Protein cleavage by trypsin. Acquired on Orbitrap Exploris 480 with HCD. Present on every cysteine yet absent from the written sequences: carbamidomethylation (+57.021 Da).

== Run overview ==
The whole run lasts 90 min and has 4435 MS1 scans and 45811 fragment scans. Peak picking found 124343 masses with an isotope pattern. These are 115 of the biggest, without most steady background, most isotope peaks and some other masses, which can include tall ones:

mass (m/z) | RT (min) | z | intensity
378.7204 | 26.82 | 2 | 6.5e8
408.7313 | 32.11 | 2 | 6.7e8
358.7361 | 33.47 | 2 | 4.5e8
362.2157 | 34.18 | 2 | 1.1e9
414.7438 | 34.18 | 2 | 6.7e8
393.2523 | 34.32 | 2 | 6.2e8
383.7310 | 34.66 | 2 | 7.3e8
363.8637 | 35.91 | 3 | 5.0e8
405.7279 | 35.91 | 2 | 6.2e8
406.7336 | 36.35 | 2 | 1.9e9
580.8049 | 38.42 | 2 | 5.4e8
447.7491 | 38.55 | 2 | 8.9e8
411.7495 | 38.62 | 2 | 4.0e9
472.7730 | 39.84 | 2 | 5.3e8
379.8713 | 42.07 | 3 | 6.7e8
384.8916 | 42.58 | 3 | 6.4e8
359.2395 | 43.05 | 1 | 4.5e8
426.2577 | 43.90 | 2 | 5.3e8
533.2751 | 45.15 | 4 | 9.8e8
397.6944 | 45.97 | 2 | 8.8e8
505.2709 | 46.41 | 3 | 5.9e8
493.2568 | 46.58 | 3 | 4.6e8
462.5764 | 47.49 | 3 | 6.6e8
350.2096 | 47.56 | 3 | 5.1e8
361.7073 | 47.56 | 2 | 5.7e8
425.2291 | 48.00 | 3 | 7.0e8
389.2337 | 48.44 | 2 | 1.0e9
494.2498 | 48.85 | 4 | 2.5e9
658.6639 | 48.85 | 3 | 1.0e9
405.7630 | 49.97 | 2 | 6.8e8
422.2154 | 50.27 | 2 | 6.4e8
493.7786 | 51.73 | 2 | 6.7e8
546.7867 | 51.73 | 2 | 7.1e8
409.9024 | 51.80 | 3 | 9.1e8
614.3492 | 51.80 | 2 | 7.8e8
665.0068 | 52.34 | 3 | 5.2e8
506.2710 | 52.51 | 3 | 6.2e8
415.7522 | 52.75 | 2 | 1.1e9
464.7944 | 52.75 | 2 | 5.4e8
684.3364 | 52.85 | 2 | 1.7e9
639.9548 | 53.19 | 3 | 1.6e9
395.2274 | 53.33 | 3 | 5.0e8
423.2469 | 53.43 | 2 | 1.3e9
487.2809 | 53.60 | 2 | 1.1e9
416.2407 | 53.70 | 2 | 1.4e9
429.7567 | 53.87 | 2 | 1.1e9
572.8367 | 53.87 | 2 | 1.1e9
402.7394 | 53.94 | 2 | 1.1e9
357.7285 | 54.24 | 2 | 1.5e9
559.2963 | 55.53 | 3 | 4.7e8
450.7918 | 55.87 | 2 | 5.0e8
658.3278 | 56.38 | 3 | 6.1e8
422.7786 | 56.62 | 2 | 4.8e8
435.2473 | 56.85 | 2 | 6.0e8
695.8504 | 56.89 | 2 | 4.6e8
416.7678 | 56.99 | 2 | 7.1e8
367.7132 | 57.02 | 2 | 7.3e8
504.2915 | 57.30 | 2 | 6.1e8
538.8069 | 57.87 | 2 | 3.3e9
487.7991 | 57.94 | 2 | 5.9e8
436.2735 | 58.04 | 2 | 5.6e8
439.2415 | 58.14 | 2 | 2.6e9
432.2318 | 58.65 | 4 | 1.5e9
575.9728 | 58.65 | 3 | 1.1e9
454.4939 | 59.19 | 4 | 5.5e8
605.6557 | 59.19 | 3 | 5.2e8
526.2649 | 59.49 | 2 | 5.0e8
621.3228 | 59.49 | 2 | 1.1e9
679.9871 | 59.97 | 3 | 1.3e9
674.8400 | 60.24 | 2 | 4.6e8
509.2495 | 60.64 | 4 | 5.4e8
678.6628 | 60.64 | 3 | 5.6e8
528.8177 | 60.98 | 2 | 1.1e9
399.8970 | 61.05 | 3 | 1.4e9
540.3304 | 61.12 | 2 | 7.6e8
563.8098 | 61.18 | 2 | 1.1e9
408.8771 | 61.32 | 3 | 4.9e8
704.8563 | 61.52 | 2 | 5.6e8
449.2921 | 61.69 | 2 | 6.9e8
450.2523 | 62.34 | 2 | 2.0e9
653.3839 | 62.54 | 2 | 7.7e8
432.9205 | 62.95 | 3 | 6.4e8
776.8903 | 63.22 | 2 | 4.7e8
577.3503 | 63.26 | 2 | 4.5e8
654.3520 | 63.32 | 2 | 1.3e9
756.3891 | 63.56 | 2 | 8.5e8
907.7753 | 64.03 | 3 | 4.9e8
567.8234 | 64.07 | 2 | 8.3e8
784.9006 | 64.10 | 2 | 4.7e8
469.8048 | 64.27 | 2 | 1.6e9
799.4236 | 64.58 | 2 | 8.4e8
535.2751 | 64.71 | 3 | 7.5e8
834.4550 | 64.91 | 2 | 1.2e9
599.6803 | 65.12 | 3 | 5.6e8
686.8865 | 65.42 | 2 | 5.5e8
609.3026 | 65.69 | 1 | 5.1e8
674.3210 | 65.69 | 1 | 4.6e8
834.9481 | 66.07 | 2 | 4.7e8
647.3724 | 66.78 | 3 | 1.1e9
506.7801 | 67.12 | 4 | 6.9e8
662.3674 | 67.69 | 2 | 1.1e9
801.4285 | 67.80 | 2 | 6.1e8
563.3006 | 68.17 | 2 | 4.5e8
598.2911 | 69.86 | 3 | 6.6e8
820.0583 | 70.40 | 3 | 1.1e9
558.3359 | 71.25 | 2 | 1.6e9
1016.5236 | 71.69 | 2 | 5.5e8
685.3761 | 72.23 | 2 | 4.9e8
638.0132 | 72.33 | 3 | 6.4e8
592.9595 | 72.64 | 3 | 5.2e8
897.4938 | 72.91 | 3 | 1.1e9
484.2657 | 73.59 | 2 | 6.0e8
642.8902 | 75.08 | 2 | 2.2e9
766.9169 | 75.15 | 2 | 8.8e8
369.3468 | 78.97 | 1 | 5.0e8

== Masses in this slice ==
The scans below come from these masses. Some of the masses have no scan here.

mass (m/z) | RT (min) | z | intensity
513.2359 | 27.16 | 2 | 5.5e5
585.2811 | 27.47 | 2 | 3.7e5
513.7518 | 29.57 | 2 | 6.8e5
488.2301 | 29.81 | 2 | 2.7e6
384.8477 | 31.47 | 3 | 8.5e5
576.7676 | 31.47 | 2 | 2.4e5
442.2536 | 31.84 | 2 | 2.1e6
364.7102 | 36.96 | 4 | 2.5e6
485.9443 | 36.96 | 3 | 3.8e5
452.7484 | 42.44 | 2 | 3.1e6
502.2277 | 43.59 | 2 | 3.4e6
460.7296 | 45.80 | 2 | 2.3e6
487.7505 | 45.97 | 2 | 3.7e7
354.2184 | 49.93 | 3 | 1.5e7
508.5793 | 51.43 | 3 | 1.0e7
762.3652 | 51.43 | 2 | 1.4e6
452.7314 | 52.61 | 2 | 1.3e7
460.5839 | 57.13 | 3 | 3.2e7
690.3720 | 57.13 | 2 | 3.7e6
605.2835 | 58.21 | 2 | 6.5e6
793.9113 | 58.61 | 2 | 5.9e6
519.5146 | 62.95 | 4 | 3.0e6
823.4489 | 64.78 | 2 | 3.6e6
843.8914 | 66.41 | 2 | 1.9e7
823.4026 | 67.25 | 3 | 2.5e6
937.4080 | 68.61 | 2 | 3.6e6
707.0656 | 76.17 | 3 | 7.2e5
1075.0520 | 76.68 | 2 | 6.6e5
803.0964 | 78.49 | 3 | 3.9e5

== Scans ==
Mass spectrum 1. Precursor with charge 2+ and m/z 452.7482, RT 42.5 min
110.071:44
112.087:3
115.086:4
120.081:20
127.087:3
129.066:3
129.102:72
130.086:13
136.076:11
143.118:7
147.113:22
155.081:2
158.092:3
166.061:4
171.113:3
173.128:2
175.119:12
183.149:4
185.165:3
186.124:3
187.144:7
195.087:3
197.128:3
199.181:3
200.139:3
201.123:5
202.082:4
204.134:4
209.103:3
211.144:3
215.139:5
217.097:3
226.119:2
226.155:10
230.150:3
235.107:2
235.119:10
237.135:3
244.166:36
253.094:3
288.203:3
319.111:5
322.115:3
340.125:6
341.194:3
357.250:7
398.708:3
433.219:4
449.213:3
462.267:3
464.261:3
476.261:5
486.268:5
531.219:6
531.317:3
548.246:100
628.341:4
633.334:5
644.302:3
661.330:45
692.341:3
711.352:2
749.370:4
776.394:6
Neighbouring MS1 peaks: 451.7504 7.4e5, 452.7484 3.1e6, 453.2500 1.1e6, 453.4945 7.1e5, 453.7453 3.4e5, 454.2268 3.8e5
Marked peaks:
147.113,y1
244.166,y2
357.250,y3
433.219,b3
548.246,b4
661.330,b5
129.102,y1-H2O
130.086,y1-NH3
226.155,y2-H2O
531.219,b4-NH3
644.302,b5-NH3
633.334,a5
183.149,int. LP-CO
211.144,int. LP
112.087,R-NH3 immonium
120.081,F immonium
First choice: RFEDLPK
Match confidence: 95%
Alternatives: none in contention

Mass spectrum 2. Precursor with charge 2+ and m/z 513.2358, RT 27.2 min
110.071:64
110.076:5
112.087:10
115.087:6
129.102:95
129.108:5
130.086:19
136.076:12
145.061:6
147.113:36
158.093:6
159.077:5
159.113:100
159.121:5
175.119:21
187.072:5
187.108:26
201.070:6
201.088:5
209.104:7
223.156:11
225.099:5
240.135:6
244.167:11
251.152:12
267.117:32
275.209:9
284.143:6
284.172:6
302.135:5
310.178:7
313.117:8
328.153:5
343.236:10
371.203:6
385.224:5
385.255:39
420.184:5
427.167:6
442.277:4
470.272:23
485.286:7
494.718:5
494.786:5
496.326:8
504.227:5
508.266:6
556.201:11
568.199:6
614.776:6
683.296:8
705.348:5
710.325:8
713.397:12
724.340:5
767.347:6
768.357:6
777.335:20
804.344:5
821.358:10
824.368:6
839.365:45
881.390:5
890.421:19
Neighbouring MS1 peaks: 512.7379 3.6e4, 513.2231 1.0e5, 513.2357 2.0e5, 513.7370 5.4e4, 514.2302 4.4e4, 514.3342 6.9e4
Marked peaks:
147.113,y1
284.172,y2
371.203,y3
508.266,y4
724.340,y6
839.365,y7
420.184,y7++
187.108,b2
302.135,b3
129.102,y1-H2O
130.086,y1-NH3
821.358,y7-H2O
159.113,a2
504.227,precursor-H2O++
110.071,H immonium
First choice: SVDSEHSHK
Match confidence: 99%
Alternatives: none in contention

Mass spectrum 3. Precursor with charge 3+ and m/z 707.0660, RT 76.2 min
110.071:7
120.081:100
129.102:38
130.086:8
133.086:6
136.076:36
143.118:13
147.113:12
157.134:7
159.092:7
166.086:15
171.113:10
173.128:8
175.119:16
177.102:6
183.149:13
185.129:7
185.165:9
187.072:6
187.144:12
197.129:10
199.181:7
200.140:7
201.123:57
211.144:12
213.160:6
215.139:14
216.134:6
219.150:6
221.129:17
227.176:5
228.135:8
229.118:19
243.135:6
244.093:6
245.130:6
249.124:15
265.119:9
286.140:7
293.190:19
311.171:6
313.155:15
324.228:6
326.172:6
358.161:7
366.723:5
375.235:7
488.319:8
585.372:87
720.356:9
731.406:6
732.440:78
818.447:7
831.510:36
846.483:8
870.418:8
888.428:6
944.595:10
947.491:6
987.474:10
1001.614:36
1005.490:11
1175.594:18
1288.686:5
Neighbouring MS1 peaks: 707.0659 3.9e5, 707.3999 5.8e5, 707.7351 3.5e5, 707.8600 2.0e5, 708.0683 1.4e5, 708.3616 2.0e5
Marked peaks: none
First choice: no confident match

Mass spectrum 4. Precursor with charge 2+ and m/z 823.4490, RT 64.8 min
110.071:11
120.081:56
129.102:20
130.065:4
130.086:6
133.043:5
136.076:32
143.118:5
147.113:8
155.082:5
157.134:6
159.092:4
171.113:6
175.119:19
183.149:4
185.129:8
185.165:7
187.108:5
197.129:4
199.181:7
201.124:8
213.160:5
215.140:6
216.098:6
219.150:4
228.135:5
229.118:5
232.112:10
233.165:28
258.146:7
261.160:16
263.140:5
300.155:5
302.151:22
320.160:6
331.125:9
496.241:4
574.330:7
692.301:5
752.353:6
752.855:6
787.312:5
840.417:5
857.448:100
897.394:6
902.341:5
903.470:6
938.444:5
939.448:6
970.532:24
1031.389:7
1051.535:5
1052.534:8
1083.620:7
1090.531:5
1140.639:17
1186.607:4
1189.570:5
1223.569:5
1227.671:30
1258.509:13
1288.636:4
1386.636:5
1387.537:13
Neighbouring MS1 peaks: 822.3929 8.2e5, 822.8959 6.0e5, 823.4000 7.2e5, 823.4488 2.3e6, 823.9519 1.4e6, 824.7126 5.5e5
Marked peaks:
175.119,y1
574.330,y5
857.448,y8
970.532,y9
1083.620,y10
1140.639,y11
1227.671,y12
320.160,b3
840.417,y8-NH3
155.082,b2-H2O
302.151,b3-H2O
143.118,int. GL-CO
171.113,int. GL
187.108,int. VS
258.146,int. SGL
120.081,F immonium
First choice: ATFVSGLLPGETGQIR
Match confidence: 99%
Alternatives: none in contention

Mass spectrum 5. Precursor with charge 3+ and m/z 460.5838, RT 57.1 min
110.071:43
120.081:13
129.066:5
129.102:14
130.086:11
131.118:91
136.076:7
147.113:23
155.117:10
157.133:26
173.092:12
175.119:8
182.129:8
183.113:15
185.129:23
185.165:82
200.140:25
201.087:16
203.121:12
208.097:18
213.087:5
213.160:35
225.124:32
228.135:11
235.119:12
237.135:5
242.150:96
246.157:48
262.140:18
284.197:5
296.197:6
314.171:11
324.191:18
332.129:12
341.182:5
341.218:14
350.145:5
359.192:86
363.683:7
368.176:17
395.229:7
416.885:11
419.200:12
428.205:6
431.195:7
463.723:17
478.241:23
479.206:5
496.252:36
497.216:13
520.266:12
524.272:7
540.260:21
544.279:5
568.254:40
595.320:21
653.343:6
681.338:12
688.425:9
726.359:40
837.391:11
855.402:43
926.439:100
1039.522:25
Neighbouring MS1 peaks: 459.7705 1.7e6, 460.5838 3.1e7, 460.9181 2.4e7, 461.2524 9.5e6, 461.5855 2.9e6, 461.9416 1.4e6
Marked peaks:
147.113,y1
262.140,y2
359.192,y3
496.252,y4
595.320,y5
726.359,y6
363.683,y6++
855.402,y7
428.205,y7++
926.439,y8
463.723,y8++
1039.522,y9
520.266,y9++
242.150,b2
341.218,b3
129.102,y1-H2O
130.086,y1-NH3
341.182,y3-H2O
478.241,y4-H2O
837.391,y7-H2O
419.200,y7-H2O++
225.124,b2-NH3
324.191,b3-NH3
157.133,int. LA-CO
173.092,int. AE-CO
185.129,int. LA
185.165,int. VL-CO
200.140,int. QV-CO
201.087,int. AE
213.087,int. PD
213.160,int. VL
228.135,int. QV
235.119,int. HP
237.135,int. VH
284.197,int. VLA
314.171,int. LAE
332.129,int. AEM
350.145,int. HPD
368.176,int. MVH
431.195,int. AEMV
497.216,int. EMVH
110.071,H immonium
First choice: LQVLAEMVHPDK
Match confidence: 99%
Alternatives: none in contention

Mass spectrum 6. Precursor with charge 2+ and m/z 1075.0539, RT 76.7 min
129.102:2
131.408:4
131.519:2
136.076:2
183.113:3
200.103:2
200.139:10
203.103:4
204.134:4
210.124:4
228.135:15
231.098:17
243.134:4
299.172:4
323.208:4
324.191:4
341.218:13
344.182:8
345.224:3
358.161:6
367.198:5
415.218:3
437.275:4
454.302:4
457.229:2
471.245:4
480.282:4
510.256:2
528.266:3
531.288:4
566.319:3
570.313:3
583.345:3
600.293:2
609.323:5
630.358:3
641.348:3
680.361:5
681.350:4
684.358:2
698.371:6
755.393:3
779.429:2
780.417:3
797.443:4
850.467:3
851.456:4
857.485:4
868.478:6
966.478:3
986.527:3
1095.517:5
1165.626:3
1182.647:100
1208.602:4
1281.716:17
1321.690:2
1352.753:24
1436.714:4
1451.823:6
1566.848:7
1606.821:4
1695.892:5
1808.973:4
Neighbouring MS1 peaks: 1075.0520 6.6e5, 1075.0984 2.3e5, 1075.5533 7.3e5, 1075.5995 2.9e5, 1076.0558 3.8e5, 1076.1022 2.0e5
Marked peaks:
204.134,y2
367.198,y3
480.282,y4
609.323,y5
851.456,y7
966.478,y8
1095.517,y9
1208.602,y10
1321.690,y11
1436.714,y12
1606.821,y14
231.098,b2
344.182,b3
415.218,b4
600.293,b6
129.102,y1-H2O
203.103,a2
299.172,int. QGL
358.161,int. LED
471.245,int. DLLE
136.076,Y immonium
First choice: TEIAQGLDLLEDEIELYGK
Match confidence: 99%
Alternatives: none in contention

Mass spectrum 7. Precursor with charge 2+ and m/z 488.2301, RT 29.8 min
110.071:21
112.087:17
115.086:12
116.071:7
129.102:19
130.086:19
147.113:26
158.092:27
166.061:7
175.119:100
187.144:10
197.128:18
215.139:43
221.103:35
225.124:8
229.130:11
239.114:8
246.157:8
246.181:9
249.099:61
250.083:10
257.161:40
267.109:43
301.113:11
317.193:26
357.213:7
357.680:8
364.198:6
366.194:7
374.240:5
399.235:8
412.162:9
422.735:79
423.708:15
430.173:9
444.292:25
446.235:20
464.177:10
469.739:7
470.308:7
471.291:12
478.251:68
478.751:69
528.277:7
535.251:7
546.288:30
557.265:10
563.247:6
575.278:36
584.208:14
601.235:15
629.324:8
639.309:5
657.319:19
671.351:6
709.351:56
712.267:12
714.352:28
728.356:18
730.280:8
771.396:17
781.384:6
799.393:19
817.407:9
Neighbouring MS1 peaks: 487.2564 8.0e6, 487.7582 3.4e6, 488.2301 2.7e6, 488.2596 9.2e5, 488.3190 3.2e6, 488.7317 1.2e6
Marked peaks:
147.113,y1
246.181,y2
374.240,y3
546.288,y5
709.351,y6
423.708,y7++
267.109,b2
430.173,b3
730.280,b6
129.102,y1-H2O
130.086,y1-NH3
357.213,y3-NH3
528.277,y5-H2O
249.099,b2-H2O
412.162,b3-H2O
584.208,b5-H2O
712.267,b6-H2O
239.114,a2
301.113,int. GDQ
464.177,int. YGDQ
110.071,H immonium
First choice: EHYGDQVK
Match confidence: 99%
Alternatives: none in contention
Another precursor seems to contribute: ELREEAAR, 2+, precursor 487.26. Ions: y1 175.119, y2 246.157, y3 317.193, b3 399.235, y4 446.235, y5 575.278, b5 657.319, b6 728.356, b7 799.393

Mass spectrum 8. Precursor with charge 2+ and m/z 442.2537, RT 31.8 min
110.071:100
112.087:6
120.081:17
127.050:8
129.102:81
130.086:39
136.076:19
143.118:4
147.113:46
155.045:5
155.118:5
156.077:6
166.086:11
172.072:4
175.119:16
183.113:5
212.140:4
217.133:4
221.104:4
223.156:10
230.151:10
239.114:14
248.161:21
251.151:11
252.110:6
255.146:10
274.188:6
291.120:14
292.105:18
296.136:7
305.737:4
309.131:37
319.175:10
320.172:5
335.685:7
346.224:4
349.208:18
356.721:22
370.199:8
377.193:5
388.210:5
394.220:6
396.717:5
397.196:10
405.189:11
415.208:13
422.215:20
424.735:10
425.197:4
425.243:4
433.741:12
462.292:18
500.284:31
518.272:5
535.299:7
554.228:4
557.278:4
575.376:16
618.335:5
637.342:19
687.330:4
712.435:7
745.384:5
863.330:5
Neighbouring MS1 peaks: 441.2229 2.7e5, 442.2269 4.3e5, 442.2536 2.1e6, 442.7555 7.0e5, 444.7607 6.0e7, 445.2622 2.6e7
Marked peaks:
147.113,y1
248.161,y2
349.208,y3
462.292,y4
575.376,y5
712.435,y6
356.721,y6++
172.072,b2
309.131,b3
422.215,b4
535.299,b5
129.102,y1-H2O
130.086,y1-NH3
230.151,y2-H2O
155.045,b2-NH3
291.120,b3-H2O
292.105,b3-NH3
405.189,b4-NH3
518.272,b5-NH3
618.335,b6-H2O
394.220,a4
433.741,precursor-NH3++
223.156,int. HI-CO
251.151,int. HI
252.110,int. NH
110.071,H immonium
First choice: GNHIITTK
Match confidence: 99%
Alternatives: none in contention

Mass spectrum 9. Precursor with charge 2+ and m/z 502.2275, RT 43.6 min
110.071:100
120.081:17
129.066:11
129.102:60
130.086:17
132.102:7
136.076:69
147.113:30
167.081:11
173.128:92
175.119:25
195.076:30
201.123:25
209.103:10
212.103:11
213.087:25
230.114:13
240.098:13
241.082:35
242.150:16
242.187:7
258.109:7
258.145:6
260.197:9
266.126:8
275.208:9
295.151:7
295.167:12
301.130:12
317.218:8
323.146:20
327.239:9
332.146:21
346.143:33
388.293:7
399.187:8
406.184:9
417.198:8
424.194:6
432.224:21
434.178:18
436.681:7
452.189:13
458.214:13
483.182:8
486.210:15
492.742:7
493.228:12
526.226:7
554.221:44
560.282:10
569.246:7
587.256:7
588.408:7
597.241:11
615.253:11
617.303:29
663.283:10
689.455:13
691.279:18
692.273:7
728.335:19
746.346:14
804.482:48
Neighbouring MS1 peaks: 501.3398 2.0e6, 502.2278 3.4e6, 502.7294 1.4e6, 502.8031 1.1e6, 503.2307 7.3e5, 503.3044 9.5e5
Marked peaks:
132.102,y1
295.167,y2
432.224,y3
560.282,y5
617.303,y6
746.346,y7
258.109,b2
436.681,b8++
728.335,y7-H2O
240.098,b2-H2O
241.082,b2-NH3
483.182,b5-H2O
554.221,b6-H2O
691.279,b7-H2O
346.143,b7-H2O++
230.114,a2
493.228,precursor-H2O++
266.126,int. GAH
323.146,int. GGAH
110.071,H immonium
136.076,Y immonium
First choice: QEEGGAHYL
Match confidence: 99%
Alternatives: none in contention

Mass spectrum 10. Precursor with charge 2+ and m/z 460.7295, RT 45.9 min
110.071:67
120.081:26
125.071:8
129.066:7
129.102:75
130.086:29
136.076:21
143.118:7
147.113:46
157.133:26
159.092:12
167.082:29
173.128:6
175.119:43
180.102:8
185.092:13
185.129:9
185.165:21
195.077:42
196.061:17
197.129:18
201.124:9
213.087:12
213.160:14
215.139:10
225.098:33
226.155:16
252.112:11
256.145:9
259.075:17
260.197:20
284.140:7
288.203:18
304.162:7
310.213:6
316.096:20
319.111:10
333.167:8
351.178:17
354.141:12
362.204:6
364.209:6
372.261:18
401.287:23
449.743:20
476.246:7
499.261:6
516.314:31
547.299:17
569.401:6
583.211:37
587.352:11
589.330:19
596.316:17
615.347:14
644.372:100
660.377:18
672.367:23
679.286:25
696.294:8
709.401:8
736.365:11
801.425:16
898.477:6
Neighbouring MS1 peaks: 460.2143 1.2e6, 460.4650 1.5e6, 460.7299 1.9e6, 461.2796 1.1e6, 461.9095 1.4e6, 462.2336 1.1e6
Marked peaks:
175.119,y1
288.203,y2
401.287,y3
516.314,y4
587.352,y5
644.372,y6
213.087,b2-CH4SO
259.075,b2-H2O
316.096,b3-H2O
First choice: EM[+15.9949]GADILR
Match confidence: 99%
Alternatives: none in contention

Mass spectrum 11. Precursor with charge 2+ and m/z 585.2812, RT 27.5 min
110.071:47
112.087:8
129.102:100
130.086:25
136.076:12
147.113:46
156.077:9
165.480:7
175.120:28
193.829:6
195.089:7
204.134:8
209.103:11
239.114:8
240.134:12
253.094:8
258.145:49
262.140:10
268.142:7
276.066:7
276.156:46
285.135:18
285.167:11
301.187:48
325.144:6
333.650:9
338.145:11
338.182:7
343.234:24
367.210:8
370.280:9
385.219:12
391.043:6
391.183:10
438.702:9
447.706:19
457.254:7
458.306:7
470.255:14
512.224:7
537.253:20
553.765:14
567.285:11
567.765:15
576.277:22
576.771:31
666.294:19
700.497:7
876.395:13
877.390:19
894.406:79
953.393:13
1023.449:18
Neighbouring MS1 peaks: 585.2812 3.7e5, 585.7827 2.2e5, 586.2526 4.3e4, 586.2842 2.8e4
Marked peaks:
147.113,y1
276.156,y2
391.183,y3
285.167,b2
537.253,b4
666.294,b5
333.650,b5++
894.406,b7
447.706,b7++
1023.449,b8
512.224,b8++
129.102,y1-H2O
130.086,y1-NH3
258.145,y2-H2O
268.142,b2-NH3
876.395,b7-H2O
438.702,b7-H2O++
576.277,precursor-H2O++
576.771,precursor-NH3++
253.094,int. HD
110.071,H immonium
112.087,R-NH3 immonium
First choice: QRHDELDEK
Match confidence: 98%
Alternatives: none in contention

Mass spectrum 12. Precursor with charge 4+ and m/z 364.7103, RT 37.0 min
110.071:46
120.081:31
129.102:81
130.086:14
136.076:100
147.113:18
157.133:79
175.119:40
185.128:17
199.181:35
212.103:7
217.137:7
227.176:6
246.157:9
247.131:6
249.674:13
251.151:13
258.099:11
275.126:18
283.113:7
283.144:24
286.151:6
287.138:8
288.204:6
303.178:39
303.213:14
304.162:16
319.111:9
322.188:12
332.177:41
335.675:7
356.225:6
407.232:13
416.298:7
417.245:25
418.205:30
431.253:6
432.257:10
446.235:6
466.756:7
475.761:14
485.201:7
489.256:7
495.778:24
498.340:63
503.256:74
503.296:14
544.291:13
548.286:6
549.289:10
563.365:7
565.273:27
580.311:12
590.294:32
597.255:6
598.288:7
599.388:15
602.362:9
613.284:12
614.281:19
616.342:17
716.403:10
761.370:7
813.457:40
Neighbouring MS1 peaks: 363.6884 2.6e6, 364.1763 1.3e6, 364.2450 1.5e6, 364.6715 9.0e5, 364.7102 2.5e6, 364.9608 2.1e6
Marked peaks:
175.119,y1
303.213,y2
432.257,y3
503.296,y4
602.362,y5
716.403,y6
813.457,y7
407.232,y7++
475.761,y8++
544.291,y9++
185.128,b2
322.188,b6++
466.756,y8-H2O++
157.133,a2
110.071,H immonium
First choice: AIAIHHPNVAEKR
Match confidence: 99%
Alternatives: none in contention

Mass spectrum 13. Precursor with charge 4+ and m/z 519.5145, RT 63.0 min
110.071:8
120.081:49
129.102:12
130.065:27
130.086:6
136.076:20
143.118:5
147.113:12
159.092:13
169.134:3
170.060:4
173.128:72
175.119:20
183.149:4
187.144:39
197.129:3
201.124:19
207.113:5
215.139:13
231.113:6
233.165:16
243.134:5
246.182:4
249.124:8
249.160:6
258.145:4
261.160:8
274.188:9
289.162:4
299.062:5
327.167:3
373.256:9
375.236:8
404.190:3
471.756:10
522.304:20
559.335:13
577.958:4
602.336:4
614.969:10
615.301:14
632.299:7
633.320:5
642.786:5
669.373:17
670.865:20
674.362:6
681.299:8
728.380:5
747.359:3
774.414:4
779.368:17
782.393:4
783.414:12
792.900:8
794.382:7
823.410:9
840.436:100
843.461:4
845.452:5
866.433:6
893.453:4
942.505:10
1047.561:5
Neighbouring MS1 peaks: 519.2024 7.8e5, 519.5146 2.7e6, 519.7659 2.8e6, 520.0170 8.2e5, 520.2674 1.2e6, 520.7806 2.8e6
Marked peaks: none
First choice: no confident match

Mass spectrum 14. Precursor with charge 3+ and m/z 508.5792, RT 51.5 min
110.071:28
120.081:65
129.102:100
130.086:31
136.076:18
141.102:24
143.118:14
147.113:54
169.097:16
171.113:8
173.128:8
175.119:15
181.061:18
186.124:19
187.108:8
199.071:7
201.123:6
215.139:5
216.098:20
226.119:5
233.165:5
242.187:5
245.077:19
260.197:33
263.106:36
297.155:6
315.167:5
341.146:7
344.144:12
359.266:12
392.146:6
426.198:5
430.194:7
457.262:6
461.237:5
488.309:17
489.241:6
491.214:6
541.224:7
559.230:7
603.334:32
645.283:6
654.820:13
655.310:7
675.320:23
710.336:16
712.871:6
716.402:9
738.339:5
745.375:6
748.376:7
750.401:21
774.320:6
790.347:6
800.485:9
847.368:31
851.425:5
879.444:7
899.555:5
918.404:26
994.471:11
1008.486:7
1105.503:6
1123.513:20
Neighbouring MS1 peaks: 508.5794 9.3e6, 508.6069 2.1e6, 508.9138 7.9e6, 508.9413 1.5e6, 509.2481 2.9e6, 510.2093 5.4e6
Marked peaks:
147.113,y1
260.197,y2
359.266,y3
488.309,y4
603.334,y5
750.401,y6
879.444,y7
994.471,y8
1123.513,y9
654.820,y11++
216.098,b2
645.283,b6
774.320,b7
129.102,y1-H2O
130.086,y1-NH3
242.187,y2-H2O
1105.503,y9-H2O
710.336,y12-NH3++
199.071,b2-NH3
297.155,int. GKE-H2O
315.167,int. GKE
344.144,int. DEV
392.146,int. DEF
430.194,int. GKED
491.214,int. FDEV
120.081,F immonium
First choice: SQGKEDEFDEVLK
Match confidence: 99%
Alternatives: none in contention

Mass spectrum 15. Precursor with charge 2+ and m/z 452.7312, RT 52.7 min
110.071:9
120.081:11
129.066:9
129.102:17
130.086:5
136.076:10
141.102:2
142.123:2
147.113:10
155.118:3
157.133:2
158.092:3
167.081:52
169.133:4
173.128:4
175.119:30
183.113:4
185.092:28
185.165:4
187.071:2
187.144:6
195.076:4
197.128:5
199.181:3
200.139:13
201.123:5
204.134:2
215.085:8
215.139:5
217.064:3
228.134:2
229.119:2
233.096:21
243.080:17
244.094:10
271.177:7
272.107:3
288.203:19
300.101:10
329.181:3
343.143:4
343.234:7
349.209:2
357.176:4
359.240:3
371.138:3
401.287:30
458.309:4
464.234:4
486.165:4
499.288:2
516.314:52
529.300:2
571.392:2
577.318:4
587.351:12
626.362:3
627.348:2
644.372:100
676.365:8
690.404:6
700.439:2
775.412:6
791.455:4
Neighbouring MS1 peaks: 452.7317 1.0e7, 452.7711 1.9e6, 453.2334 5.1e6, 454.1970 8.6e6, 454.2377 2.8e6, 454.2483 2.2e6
Against scan 10, the neutral mass is about 16.00 Da lighter. Recurring here: that scan's y1, y2, y3, y4, y5 and y6.
Marked peaks:
175.119,y1
288.203,y2
401.287,y3
516.314,y4
587.351,y5
644.372,y6
775.412,y7
158.092,y1-NH3
271.177,y2-NH3
499.288,y4-NH3
626.362,y6-H2O
627.348,y6-NH3
243.080,b2-H2O
300.101,b3-H2O
371.138,b4-H2O
486.165,b5-H2O
233.096,a2
129.066,int. GA
187.071,int. AD
201.123,int. DI-CO
229.119,int. DI
244.094,int. GAD
357.176,int. GADI
First choice: EMGADILR
Match confidence: 99%
Alternatives: none in contention

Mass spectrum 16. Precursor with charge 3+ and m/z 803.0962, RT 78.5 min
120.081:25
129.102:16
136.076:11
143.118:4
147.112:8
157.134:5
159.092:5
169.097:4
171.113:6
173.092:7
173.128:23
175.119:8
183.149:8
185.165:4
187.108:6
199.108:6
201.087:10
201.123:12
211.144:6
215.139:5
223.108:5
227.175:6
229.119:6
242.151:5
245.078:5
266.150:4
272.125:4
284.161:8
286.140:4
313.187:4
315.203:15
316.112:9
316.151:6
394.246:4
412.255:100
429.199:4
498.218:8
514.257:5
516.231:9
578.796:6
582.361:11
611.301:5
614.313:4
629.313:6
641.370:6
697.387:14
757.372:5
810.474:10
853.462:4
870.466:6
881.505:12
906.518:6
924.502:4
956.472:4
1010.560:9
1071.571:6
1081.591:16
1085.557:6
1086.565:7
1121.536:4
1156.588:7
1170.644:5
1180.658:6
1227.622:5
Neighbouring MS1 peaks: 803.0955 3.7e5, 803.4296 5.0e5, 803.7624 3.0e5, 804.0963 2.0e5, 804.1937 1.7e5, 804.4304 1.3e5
Marked peaks:
147.112,y1
315.203,y3
412.255,y4
582.361,y6
697.387,y7
810.474,y8
881.505,y9
1010.560,y10
1081.591,y11
1180.658,y12
201.123,b2
316.151,b3
516.231,b5
629.313,b6
757.372,b7
870.466,b8
1085.557,b10
1156.588,b11
1227.622,b12
129.102,y1-H2O
394.246,y4-H2O
498.218,b5-H2O
611.301,b6-H2O
173.128,a2
143.118,int. AV-CO
169.097,int. PA
171.113,int. AV
173.092,int. EA-CO
183.149,int. LP-CO
201.087,int. EA
211.144,int. LP
215.139,int. IT
229.119,int. ID
242.151,int. LQ
245.078,int. DE
266.150,int. PPA
272.125,int. AEA
286.140,int. LDG
313.187,int. ALQ
316.112,int. DEA
429.199,int. IDEA
1086.565,b10 iso1
First choice: SIDEALQITNAAVAEALDGLPPAK
Match confidence: 99%
Alternatives: none in contention

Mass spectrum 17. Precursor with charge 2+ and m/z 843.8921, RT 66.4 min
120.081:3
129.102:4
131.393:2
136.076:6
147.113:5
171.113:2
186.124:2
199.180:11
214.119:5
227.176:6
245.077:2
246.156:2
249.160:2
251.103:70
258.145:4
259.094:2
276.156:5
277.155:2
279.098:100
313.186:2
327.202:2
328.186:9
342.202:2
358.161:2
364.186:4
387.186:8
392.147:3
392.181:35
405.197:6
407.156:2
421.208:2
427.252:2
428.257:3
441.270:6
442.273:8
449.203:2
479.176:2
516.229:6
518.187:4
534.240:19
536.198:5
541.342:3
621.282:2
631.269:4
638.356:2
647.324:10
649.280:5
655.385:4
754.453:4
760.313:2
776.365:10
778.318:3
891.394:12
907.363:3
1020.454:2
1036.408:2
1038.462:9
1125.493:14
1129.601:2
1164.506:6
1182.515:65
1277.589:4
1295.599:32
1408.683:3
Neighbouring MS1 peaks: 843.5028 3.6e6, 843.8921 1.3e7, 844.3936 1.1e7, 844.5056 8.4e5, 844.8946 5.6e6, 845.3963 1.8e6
Marked peaks:
147.113,y1
276.156,y2
405.197,y3
534.240,y4
647.324,y5
776.365,y6
891.394,y7
1038.462,y8
1125.493,y9
1182.515,y10
1295.599,y11
1408.683,y12
279.098,b2
392.181,b3
129.102,y1-H2O
258.145,y2-H2O
387.186,y3-H2O
516.229,y4-H2O
1020.454,y8-H2O
1164.506,y10-H2O
1277.589,y11-H2O
251.103,a2
364.186,a3
171.113,int. IG
199.180,int. II-CO
227.176,int. II
245.077,int. DE
249.160,int. YI-CO
259.094,int. EE
277.155,int. YI
358.161,int. DEI
392.147,int. FDE
407.156,int. GSFD
479.176,int. SFDE
120.081,F immonium
136.076,Y immonium
First choice: DYIIGSFDEIEEEK
Match confidence: 99%
Alternatives: none in contention

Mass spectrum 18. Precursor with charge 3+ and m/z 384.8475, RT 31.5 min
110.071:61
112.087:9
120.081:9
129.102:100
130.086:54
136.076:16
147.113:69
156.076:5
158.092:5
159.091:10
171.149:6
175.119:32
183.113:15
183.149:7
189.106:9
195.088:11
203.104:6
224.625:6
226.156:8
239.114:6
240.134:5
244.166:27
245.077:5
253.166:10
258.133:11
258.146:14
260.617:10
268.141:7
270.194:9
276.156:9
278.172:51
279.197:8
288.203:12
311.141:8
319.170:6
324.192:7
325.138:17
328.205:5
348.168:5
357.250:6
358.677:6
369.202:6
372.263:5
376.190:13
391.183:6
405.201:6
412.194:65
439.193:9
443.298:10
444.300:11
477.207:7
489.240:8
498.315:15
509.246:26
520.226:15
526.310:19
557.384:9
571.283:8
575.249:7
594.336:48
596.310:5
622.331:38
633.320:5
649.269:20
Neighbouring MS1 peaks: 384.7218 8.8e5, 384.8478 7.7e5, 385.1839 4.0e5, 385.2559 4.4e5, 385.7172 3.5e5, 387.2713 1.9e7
Compared with scan 11, this peptide measures about 17.03 Da lighter. Shared peaks include that scan's y1, y2 and y3. Moved by the same mass, divided by the ion's charge: scan 11's b2 to 268.141, b4 to 520.226, b5 to 649.269, b5++ to 325.138, b7++ to 439.193.
Marked peaks:
147.113,y1
276.156,y2
391.183,y3
268.141,b2
405.201,b3
203.104,b3++
520.226,b4
260.617,b4++
649.269,b5
325.138,b5++
439.193,b7++
129.102,y1-H2O
130.086,y1-NH3
258.146,y2-H2O
110.071,H immonium
112.087,R-NH3 immonium
First choice: [-17.0265]-QRHDELDEK
Match confidence: 99%
Alternatives: none in contention

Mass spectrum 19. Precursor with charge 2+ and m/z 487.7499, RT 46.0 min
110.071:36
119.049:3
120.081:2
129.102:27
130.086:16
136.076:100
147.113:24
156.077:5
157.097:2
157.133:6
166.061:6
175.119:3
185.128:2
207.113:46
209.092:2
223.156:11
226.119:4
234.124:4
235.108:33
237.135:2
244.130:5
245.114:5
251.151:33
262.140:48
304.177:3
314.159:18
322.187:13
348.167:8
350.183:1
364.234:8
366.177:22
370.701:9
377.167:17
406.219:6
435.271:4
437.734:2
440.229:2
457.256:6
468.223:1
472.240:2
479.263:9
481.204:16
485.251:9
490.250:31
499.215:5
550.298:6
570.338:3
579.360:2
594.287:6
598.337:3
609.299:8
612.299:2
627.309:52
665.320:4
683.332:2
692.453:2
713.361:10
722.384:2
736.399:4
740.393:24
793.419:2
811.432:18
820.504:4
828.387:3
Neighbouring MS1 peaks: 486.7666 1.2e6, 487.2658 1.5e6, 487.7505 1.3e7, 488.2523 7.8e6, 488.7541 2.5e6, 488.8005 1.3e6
Marked peaks:
147.113,y1
262.140,y2
377.167,y3
490.250,y4
627.309,y5
314.159,y5++
740.393,y6
370.701,y6++
811.432,y7
406.219,y7++
235.108,b2
485.251,b4
598.337,b5
713.361,b6
828.387,b7
129.102,y1-H2O
130.086,y1-NH3
244.130,y2-H2O
245.114,y2-NH3
472.240,y4-H2O
609.299,y5-H2O
722.384,y6-H2O
793.419,y7-H2O
234.124,b4-H2O++
207.113,a2
457.256,a4
570.338,a5
157.133,int. AI-CO
185.128,int. AI
223.156,int. IH-CO
251.151,int. IH
322.187,int. AIH
364.234,int. IHL
366.177,int. HLD
435.271,int. AIHL
479.263,int. IHLD
481.204,int. HLDD
110.071,H immonium
136.076,Y immonium
First choice: YAIHLDDK
Match confidence: 99%
Alternatives: none in contention

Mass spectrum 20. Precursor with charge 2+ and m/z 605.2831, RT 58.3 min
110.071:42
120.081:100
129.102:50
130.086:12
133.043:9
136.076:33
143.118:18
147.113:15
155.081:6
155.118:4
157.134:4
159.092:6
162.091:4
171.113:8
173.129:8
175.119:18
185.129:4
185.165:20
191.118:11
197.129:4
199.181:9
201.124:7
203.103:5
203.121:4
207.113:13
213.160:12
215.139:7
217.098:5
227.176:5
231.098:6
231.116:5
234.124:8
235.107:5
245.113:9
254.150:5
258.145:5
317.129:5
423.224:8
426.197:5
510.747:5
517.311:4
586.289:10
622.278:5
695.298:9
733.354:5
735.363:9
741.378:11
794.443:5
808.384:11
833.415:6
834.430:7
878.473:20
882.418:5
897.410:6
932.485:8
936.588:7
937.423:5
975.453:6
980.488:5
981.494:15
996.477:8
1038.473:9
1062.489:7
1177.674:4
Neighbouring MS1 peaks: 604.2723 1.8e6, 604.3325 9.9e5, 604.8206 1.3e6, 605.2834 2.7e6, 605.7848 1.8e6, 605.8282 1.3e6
Marked peaks:
147.113,y1
423.224,y3
586.289,y4
733.354,y5
975.453,y8
1062.489,y9
235.107,b2
129.102,y1-H2O
130.086,y1-NH3
258.145,y2-H2O
217.098,b2-H2O
207.113,a2
120.081,F immonium
136.076,Y immonium
First choice: FSGNAFYFEK
Match confidence: 99%
Alternatives: none in contention

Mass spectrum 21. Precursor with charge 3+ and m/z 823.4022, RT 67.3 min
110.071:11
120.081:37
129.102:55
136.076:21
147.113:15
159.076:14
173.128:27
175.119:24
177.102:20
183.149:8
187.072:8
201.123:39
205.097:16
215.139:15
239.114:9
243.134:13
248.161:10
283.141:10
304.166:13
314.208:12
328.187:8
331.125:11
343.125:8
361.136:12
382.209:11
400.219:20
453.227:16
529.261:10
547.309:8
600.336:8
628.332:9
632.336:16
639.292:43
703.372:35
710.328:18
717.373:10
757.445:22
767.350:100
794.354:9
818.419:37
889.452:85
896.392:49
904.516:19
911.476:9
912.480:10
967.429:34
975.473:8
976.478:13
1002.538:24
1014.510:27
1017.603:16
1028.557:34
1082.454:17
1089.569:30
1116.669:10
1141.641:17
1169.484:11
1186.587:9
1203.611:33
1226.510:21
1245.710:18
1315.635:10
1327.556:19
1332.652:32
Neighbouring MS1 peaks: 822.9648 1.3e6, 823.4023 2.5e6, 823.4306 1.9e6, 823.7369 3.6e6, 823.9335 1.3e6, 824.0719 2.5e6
Marked peaks:
175.119,y1
453.227,y3
639.292,y5
710.328,y6
767.350,y7
896.392,y8
967.429,y9
1082.454,y10
1169.484,y11
1226.510,y12
1327.556,y13
205.097,b2
304.166,b3
717.373,b6
818.419,b7
1028.557,b9
1141.641,b10
177.102,a2
159.076,int. TG
187.072,int. DA
215.139,int. IT
239.114,int. HT
331.125,int. GSDA
361.136,int. TGSD
110.071,H immonium
120.081,F immonium
136.076,Y immonium
First choice: GFVYIHTPIITGSDAEGAGEMFR
Match confidence: 99%
Alternatives: none in contention

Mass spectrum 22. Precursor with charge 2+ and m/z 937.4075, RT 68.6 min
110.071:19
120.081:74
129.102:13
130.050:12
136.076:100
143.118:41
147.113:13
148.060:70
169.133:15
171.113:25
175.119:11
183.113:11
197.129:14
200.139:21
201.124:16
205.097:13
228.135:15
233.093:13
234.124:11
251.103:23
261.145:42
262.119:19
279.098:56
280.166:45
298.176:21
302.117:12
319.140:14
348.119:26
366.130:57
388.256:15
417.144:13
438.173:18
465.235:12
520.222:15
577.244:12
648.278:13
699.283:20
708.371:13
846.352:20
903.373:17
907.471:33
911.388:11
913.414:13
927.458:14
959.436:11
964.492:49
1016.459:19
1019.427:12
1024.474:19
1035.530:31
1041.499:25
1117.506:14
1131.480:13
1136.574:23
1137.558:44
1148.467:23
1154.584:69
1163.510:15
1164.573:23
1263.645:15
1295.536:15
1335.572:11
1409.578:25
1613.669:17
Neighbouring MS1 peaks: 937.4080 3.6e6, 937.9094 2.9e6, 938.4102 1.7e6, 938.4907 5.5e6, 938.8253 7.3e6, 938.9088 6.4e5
Marked peaks:
148.060,y1
261.145,y2
465.235,y4
1163.510,y10
279.098,b2
366.130,b3
1019.427,b9
1148.467,b10
1295.536,b11
648.278,b11++
1409.578,b12
1613.669,b14
130.050,y1-H2O
348.119,b3-H2O
251.103,a2
319.140,int. NFG
438.173,int. GNHE
110.071,H immonium
120.081,F immonium
136.076,Y immonium
First choice: YDSMTLGNHEFNFGLE
Match confidence: 99%
Alternatives: none in contention

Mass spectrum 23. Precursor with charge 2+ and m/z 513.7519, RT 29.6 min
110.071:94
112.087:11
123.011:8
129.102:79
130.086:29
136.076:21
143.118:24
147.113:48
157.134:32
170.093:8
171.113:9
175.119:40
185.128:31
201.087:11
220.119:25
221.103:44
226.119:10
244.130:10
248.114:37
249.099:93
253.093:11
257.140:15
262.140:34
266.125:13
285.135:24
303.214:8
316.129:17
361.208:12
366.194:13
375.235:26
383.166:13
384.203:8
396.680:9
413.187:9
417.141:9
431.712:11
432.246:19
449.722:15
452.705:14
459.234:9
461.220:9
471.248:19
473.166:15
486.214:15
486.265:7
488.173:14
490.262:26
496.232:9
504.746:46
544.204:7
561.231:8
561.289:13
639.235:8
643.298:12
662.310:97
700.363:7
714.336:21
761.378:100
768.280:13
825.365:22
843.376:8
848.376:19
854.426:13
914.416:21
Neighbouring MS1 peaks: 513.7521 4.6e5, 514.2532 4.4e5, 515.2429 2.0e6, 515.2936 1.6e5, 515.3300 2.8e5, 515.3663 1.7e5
Marked peaks:
175.119,y1
375.235,y3
490.262,y4
662.310,y6
761.378,y7
449.722,y8++
266.125,b2
248.114,b2-H2O
249.099,b2-NH3
504.746,precursor-H2O++
110.071,H immonium
112.087,R-NH3 immonium
First choice: QHVGDDTVR
Match confidence: 99%
Alternatives: none in contention

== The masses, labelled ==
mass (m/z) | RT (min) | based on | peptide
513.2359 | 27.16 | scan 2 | SVDSEHSHK
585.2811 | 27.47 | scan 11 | QRHDELDEK
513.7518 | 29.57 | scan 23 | QHVGDDTVR
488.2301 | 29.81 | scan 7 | EHYGDQVK
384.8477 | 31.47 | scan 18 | [-17.0265]-QRHDELDEK
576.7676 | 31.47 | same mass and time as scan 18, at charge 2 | [-17.0265]-QRHDELDEK
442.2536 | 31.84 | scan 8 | GNHIITTK
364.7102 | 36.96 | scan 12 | AIAIHHPNVAEKR
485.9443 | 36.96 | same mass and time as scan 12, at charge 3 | AIAIHHPNVAEKR
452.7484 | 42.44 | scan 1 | RFEDLPK
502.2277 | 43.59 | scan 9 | QEEGGAHYL
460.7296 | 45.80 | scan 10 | EM[+15.9949]GADILR
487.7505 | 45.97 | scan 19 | YAIHLDDK
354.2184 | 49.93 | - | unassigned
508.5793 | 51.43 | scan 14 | SQGKEDEFDEVLK
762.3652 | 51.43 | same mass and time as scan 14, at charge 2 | SQGKEDEFDEVLK
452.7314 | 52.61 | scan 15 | EMGADILR
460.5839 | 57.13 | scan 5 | LQVLAEMVHPDK
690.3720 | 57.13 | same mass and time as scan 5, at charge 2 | LQVLAEMVHPDK
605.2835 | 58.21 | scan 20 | FSGNAFYFEK
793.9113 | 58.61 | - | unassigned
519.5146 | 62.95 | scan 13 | unassigned
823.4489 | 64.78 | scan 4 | ATFVSGLLPGETGQIR
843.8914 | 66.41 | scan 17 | DYIIGSFDEIEEEK
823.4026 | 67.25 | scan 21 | GFVYIHTPIITGSDAEGAGEMFR
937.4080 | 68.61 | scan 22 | YDSMTLGNHEFNFGLE
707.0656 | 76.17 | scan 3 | unassigned
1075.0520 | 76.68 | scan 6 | TEIAQGLDLLEDEIELYGK
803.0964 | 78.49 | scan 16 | SIDEALQITNAAVAEALDGLPPAK